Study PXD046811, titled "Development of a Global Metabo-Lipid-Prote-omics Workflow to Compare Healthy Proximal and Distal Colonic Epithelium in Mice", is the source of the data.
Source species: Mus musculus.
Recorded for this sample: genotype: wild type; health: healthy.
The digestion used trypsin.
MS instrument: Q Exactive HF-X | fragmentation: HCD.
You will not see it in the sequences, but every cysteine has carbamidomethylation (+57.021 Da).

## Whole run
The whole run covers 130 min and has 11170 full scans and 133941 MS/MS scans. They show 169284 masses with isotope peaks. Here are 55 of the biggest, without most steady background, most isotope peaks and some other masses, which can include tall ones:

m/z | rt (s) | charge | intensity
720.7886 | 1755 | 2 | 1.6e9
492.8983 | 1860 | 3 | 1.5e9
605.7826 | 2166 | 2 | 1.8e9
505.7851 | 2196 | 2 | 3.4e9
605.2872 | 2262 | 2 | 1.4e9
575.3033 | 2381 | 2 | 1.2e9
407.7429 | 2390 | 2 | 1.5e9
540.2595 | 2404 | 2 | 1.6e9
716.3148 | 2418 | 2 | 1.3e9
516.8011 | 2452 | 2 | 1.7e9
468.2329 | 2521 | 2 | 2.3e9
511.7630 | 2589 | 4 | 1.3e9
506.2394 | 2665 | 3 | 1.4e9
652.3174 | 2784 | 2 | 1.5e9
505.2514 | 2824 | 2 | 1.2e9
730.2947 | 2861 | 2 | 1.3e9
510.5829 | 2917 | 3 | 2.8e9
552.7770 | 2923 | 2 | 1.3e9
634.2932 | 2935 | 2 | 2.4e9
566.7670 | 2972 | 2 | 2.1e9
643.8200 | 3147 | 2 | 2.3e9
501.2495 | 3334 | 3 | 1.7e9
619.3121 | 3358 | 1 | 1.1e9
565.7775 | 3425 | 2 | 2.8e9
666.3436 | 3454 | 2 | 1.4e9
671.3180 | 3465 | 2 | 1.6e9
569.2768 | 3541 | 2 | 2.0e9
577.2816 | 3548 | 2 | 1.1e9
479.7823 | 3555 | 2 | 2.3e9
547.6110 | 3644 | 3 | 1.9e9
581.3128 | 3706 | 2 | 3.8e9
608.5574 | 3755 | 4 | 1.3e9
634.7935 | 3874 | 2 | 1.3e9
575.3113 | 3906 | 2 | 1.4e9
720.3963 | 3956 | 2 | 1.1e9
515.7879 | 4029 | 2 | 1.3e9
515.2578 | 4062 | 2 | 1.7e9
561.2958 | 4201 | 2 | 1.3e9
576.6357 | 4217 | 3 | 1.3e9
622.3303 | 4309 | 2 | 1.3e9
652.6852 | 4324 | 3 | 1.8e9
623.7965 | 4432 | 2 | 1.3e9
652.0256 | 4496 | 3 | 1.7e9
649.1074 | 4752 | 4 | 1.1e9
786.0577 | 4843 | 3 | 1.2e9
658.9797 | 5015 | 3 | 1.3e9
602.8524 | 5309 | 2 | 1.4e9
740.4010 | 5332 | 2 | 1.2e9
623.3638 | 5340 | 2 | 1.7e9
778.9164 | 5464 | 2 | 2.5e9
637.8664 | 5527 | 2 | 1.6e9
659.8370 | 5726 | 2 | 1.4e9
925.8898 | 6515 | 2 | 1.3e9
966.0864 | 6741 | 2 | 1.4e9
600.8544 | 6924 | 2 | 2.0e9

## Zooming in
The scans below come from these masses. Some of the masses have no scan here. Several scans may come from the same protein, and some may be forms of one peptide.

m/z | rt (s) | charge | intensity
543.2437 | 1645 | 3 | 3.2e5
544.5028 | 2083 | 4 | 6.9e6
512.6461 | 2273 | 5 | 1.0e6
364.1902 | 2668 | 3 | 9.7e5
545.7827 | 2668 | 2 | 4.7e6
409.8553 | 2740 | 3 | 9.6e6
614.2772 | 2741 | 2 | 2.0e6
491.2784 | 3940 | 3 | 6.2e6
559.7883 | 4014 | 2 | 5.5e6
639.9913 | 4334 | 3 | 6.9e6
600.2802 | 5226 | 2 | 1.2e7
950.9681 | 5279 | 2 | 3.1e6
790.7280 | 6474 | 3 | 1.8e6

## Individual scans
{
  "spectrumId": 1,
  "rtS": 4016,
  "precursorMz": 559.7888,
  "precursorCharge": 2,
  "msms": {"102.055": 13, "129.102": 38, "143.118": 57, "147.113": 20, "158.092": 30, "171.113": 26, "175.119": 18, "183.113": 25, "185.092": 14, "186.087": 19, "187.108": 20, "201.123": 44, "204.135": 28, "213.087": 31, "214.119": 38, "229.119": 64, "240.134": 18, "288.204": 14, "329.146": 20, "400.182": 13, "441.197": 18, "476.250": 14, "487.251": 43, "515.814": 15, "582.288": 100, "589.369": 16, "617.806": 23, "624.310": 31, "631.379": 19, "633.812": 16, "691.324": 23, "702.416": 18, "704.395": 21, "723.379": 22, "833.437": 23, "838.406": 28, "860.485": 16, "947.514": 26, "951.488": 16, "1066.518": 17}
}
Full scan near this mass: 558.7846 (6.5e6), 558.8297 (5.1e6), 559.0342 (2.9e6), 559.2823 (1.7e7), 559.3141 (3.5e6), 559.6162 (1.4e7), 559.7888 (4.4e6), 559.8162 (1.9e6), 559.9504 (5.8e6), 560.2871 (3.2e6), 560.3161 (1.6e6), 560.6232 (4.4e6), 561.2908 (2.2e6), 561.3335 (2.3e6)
Proposed sequence: EGVEDTLSLR
Match confidence: fairly high
Protein: Leucine-rich repeat flightless-interacting protein 2 (Lrrfip2, Q91WK0)
Explained peaks: 175.119 y1 +R, 288.204 y2 +L, 589.369 y5 +TLS, 704.395 y6 +D, 833.437 y7 +E, 158.092 y1-NH3, 102.055 a1
Probably mixed in: GLSGTATLELR/2 at m/z 559.31, with 171.113 b2, 487.251 b6, 631.379 y5, 702.416 y6, 860.485 y8, 947.514 y9

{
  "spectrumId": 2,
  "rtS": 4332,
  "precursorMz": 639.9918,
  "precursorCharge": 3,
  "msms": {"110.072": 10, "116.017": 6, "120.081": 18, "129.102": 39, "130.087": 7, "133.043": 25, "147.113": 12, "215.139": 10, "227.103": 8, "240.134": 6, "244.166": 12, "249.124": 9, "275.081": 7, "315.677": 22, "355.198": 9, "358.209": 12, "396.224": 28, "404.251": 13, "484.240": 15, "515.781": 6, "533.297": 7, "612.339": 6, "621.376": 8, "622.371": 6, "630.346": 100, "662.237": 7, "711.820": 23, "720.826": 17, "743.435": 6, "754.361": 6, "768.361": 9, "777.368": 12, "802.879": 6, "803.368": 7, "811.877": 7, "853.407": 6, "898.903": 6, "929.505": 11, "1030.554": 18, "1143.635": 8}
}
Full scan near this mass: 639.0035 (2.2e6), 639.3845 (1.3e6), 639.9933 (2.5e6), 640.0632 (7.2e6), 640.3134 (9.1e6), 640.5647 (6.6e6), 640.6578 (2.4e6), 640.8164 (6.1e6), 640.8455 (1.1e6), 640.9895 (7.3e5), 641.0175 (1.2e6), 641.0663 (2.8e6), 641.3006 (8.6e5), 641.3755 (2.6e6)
Proposed sequence: CNQCVIITSSSHLLGTK
Match confidence: fairly high
Protein: Alpha-N-acetylgalactosaminide alpha-2,6-sialyltransferase 6 (St6galnac6, Q9JM95)
Explained peaks: 147.113 y1 +K, 929.505 y9, 1030.554 y10 +T, 515.781 y10^2+, 1143.635 y11 +I, 275.081 b2 +CN, 662.237 b5 +QCV, 129.102 y1-H2O, 130.087 y1-NH3, 133.043 a1, 110.072 Imm-H

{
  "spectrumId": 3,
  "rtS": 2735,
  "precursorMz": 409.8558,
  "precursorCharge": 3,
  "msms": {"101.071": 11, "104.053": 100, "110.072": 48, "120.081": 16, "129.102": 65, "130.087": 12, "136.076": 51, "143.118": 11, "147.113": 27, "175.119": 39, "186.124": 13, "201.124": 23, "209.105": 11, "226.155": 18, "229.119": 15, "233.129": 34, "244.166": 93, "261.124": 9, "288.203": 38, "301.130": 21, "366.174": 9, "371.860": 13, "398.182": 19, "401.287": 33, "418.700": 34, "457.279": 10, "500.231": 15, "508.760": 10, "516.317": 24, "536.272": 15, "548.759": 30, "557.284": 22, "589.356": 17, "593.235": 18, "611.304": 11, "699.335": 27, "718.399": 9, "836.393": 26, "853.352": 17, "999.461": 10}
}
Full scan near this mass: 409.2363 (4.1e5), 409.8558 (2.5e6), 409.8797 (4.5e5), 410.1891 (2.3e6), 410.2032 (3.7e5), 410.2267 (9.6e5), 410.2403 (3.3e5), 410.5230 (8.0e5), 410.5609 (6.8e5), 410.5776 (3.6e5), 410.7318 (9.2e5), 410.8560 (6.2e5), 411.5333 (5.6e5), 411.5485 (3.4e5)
Proposed sequence: MPYHYYEPK
Match confidence: high
Protein: Alpha-N-acetylgalactosaminide alpha-2,6-sialyltransferase 6 (St6galnac6, Q9JM95)
Explained peaks: 147.113 y1 +K, 244.166 y2 +P, 536.272 y4 +YE, 699.335 y5 +Y, 836.393 y6 +H, 418.700 y6^2+, 999.461 y7 +Y, 500.231 y7^2+, 548.759 y8^2+ +P, 366.174 y8^3+, 129.102 y1-H2O, 130.087 y1-NH3, 226.155 y2-H2O, 233.129 int. PY-CO, 261.124 int. PY, 301.130 int. YH, 398.182 int. PYH, 593.235 int. HYYE, 853.352 int. PYHYYE, 104.053 Imm-M, 110.072 Imm-H, 136.076 Imm-Y

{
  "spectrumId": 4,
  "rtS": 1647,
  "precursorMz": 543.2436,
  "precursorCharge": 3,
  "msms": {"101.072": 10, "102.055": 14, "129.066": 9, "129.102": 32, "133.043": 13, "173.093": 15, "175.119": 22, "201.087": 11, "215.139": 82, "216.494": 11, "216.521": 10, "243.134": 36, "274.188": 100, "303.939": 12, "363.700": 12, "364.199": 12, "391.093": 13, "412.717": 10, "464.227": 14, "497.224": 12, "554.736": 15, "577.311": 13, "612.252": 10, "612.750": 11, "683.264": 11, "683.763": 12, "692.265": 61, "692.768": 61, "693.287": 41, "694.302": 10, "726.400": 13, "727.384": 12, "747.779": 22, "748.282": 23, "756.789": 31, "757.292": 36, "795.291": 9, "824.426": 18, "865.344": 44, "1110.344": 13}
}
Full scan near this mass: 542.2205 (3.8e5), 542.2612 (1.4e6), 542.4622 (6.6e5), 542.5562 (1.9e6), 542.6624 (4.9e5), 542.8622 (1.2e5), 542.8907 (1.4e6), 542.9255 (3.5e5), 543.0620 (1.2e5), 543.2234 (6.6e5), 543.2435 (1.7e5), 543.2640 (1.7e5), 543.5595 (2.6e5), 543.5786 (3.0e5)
Proposed sequence: SHPAAIQQDSCEER
Match confidence: medium
Protein: Protein Niban 1 (Niban1, Q3UW53), if the peptide is right
Explained peaks: 175.119 y1 +R, 795.291 y6, 464.227 b5, 577.311 b6 +I, 101.072 Imm-Q, 102.055 Imm-E, 133.043 Imm-C(cam)

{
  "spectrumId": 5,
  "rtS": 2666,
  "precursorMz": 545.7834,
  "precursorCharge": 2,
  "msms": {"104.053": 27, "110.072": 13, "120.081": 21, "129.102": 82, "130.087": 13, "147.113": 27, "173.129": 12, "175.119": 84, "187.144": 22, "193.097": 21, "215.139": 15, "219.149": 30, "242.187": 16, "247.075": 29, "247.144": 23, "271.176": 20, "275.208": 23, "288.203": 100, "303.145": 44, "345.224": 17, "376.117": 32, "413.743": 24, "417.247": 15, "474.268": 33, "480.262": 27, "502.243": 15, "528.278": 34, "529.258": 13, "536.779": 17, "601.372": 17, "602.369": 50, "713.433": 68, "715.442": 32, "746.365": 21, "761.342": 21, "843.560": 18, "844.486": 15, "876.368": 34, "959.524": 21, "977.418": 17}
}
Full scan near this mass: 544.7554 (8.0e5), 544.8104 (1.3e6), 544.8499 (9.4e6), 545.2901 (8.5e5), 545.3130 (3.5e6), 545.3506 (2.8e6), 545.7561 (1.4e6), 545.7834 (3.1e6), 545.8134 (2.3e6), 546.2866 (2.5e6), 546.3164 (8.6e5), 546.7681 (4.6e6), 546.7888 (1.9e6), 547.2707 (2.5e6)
Proposed sequence: MDELKEGLR
Match confidence: high
Protein: Leucine-rich repeat flightless-interacting protein 2 (Lrrfip2, Q91WK0)
Explained peaks: 175.119 y1 +R, 288.203 y2 +L, 345.224 y3 +G, 474.268 y4 +E, 715.442 y6 +LK, 844.486 y7 +E, 959.524 y8 +D, 480.262 y8^2+, 247.075 b2 +MD, 376.117 b3 +E, 271.176 y2-NH3, 413.743 y7-H2O^2+, 536.779 precursor-H2O^2+, 242.187 int. LK, 104.053 Imm-M

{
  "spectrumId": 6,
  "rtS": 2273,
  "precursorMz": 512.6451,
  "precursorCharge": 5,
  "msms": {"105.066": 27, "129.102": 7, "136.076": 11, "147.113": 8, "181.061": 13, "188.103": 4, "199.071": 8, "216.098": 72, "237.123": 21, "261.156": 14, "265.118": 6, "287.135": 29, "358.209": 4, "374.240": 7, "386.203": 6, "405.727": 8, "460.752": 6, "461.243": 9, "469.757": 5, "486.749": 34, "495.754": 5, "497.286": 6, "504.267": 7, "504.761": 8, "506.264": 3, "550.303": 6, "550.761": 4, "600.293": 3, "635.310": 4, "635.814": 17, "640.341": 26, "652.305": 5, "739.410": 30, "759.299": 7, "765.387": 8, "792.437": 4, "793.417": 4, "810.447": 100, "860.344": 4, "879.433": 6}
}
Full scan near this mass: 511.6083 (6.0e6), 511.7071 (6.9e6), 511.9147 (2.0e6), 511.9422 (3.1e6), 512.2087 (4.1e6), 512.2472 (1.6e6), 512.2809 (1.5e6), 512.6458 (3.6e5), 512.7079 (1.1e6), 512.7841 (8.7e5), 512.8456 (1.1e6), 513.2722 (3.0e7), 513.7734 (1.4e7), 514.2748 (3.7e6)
Proposed sequence: IHPEASHPAAIQQDSCEEREVR
Match confidence: low
Protein: Protein Niban 1 (Niban1, Q3UW53), if the peptide is right
Explained peaks: 635.310 b6, 506.264 b10^2+, 386.203 y3-NH3
Probably mixed in: EGVHAGTINK/2 at m/z 513.27, with 147.113 y1, 261.156 y2, 374.240 y3, 652.305 b7, 765.387 b8, 879.433 b9

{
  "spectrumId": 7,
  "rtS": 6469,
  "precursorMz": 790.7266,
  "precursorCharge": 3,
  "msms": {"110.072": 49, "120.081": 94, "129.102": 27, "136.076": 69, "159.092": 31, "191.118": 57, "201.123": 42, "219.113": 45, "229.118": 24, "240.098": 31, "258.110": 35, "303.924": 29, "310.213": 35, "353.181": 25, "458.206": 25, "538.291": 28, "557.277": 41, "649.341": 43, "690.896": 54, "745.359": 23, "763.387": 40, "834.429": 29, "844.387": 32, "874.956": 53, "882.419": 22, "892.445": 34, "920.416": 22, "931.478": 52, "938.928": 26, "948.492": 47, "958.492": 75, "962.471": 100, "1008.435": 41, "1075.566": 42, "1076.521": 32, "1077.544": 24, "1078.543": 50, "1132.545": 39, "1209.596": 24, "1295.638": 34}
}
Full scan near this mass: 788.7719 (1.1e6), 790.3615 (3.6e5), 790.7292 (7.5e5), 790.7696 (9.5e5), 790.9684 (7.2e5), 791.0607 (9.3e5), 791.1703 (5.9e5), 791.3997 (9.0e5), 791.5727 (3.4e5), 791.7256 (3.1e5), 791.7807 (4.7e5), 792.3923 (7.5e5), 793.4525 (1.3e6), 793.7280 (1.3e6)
Proposed sequence: RVFSSWAQLYGITFSHPSWT
Match confidence: fairly high
Protein: Alpha-N-acetylgalactosaminide alpha-2,6-sialyltransferase 6 (St6galnac6, Q9JM95)
Explained peaks: 1132.545 y10, 763.387 b6, 834.429 b7 +A, 962.471 b8 +Q, 1075.566 b9 +L, 538.291 b9^2+, 1295.638 b11 +YG, 120.081 b2-NH3^2+, 110.072 Imm-H, 136.076 Imm-Y, 159.092 Imm-W

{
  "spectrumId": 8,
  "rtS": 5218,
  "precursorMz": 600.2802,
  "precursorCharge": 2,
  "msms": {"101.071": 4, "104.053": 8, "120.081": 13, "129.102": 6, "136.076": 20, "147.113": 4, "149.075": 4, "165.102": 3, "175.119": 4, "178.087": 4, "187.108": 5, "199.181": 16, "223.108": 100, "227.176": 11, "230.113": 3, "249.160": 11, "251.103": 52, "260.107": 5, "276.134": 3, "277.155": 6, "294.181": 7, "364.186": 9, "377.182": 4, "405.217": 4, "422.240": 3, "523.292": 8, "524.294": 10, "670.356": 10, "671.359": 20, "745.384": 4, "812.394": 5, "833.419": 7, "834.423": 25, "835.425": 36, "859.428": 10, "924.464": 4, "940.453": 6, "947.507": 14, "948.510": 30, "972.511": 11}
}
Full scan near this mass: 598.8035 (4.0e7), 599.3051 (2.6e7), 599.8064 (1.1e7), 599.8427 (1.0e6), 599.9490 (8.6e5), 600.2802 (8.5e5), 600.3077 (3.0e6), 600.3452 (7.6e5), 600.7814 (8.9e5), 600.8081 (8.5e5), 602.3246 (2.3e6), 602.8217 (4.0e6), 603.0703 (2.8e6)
Proposed sequence: MQQFDDLFR
Match confidence: fairly high
Protein: Alpha-N-acetylgalactosaminide alpha-2,6-sialyltransferase 6 (St6galnac6, Q9JM95)
Explained peaks: 175.119 y1 +R, 812.394 y6, 940.453 y7 +Q, 260.107 b2 +MQ, 101.071 Imm-Q, 104.053 Imm-M, 120.081 Imm-F
Probably mixed in: SYLYFTQFK/2 at m/z 598.80, with 147.113 y1, 251.103 b2, 294.181 y2, 364.186 b3, 422.240 y3, 670.356 y5, 833.419 y6

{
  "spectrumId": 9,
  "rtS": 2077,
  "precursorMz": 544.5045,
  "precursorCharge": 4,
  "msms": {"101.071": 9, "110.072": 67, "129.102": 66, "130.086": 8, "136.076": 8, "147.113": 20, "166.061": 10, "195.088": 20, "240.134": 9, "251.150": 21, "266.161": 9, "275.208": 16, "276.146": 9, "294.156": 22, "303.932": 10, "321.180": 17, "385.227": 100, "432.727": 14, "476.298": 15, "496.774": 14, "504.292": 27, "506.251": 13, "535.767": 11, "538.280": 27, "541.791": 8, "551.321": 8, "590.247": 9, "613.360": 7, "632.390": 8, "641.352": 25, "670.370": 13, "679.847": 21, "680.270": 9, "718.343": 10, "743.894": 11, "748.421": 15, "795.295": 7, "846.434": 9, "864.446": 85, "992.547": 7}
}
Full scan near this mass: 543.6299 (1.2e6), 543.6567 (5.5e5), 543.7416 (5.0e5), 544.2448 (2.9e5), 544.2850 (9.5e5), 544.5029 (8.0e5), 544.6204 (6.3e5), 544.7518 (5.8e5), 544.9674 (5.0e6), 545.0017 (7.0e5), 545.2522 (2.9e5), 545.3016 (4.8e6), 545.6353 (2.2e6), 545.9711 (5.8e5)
Proposed sequence: IHPEASHPAAIQQDSCEER
Match confidence: low
Protein: Protein Niban 1 (Niban1, Q3UW53), if the peptide is right
Explained peaks: 680.270 y5, 795.295 y6 +D, 251.150 b2 +IH, 506.251 b10^2+, 101.071 Imm-Q, 110.072 Imm-H

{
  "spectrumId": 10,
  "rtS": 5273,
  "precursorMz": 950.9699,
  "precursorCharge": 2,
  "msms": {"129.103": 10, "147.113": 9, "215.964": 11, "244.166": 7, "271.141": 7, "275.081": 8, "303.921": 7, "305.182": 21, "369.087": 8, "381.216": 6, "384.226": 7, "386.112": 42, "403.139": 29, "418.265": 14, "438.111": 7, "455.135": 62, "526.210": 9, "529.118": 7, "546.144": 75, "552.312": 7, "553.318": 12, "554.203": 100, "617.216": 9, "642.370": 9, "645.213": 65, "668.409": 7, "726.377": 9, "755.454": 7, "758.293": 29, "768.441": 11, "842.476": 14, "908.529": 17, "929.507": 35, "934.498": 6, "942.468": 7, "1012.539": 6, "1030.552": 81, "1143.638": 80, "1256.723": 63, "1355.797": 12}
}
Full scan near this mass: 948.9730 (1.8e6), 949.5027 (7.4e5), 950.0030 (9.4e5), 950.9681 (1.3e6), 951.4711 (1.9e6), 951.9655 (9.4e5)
Relative to scan 2, this peptide measures about 17.03 Da lighter. Recurring here: scan 2's b2, y1, y9, y10 and y11. Moved by the same mass: that scan's b5 to 645.213.
Proposed sequence: CNQ(-nh3)CVIITSSSHLLGTK
Match confidence: medium
Next best: CN(-nh3)QCVIITSSSHLLGTK, very low
Localization is not certain.
Protein: Alpha-N-acetylgalactosaminide alpha-2,6-sialyltransferase 6 (St6galnac6, Q9JM95), if the peptide is right
Explained peaks for the leading candidate: 147.113 y1 +K, 305.182 y3 +GT, 418.265 y4 +L, 668.409 y6 +HL, 842.476 y8 +SS, 929.507 y9 +S, 1030.552 y10 +T, 1143.638 y11 +I, 1256.723 y12 +I, 1355.797 y13 +V, 275.081 b2 +CN, 386.112 b3 +Q(-nh3), 546.144 b4 +C, 645.213 b5 +V, 758.293 b6 +I, 129.103 y1-H2O, 1012.539 y10-H2O, 369.087 b3-NH3, 529.118 b4-NH3, 617.216 a5

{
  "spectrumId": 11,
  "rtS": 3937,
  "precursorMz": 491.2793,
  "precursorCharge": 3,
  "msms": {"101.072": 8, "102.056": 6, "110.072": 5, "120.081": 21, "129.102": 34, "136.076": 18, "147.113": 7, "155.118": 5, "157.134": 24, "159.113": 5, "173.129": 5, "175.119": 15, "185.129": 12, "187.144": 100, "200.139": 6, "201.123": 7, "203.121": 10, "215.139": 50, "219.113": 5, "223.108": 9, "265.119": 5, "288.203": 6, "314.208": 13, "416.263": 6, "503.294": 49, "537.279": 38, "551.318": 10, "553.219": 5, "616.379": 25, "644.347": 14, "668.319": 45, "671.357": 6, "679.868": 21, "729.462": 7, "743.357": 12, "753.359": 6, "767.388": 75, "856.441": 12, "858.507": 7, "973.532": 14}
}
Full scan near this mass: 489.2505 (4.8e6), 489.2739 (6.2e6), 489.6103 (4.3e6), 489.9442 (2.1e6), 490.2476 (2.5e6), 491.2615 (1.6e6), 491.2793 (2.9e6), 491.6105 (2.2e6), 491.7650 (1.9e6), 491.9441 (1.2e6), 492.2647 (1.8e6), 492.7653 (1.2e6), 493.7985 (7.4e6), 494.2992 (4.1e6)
Proposed sequence: LAGEKDELLSQIR
Match confidence: fairly high
Protein: Leucine-rich repeat flightless-interacting protein 2 (Lrrfip2, Q91WK0)
Explained peaks: 175.119 y1 +R, 288.203 y2 +I, 416.263 y3 +Q, 503.294 y4 +S, 616.379 y5 +L, 729.462 y6 +L, 858.507 y7 +E, 973.532 y8 +D, 551.318 y9^2+ +K, 644.347 y11^2+ +GE, 679.868 y12^2+ +A, 185.129 b2 +LA, 743.357 b7, 856.441 b8 +L, 671.357 y12-NH3^2+, 157.134 a2, 314.208 int. LLS, 101.072 Imm-Q, 102.056 Imm-E

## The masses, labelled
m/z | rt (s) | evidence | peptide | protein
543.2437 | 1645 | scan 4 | SHPAAIQQDSCEER (uncertain) | Niban1, if the peptide is right
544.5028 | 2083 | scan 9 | IHPEASHPAAIQQDSCEER (uncertain) | Niban1, if the peptide is right
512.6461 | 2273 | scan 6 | IHPEASHPAAIQQDSCEEREVR (only a guess) | Niban1, if the peptide is right
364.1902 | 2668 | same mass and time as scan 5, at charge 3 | MDELKEGLR | Lrrfip2
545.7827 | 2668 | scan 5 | MDELKEGLR | Lrrfip2
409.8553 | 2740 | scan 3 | MPYHYYEPK | St6galnac6
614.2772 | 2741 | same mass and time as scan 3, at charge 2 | MPYHYYEPK | St6galnac6
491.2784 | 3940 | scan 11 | LAGEKDELLSQIR | Lrrfip2
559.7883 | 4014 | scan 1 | EGVEDTLSLR | Lrrfip2
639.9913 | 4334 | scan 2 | CNQCVIITSSSHLLGTK | St6galnac6
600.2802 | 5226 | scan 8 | MQQFDDLFR | St6galnac6
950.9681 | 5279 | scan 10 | CNQ(-nh3)CVIITSSSHLLGTK (uncertain) | St6galnac6, if the peptide is right
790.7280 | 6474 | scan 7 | RVFSSWAQLYGITFSHPSWT | St6galnac6

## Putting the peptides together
- Scans 1, 5 and 11: 3 peptides of Leucine-rich repeat flightless-interacting protein 2 (Lrrfip2, Q91WK0). These scans cover residues 59-68, 201-209 and 267-279 of its 415 residues.
- Scans 2, 3, 7 and 8: 4 peptides of Alpha-N-acetylgalactosaminide alpha-2,6-sialyltransferase 6 (St6galnac6, Q9JM95). These scans cover residues 105-121, 220-228, 279-287 and 314-333 of its 333 residues. Scan 10 may belong here too.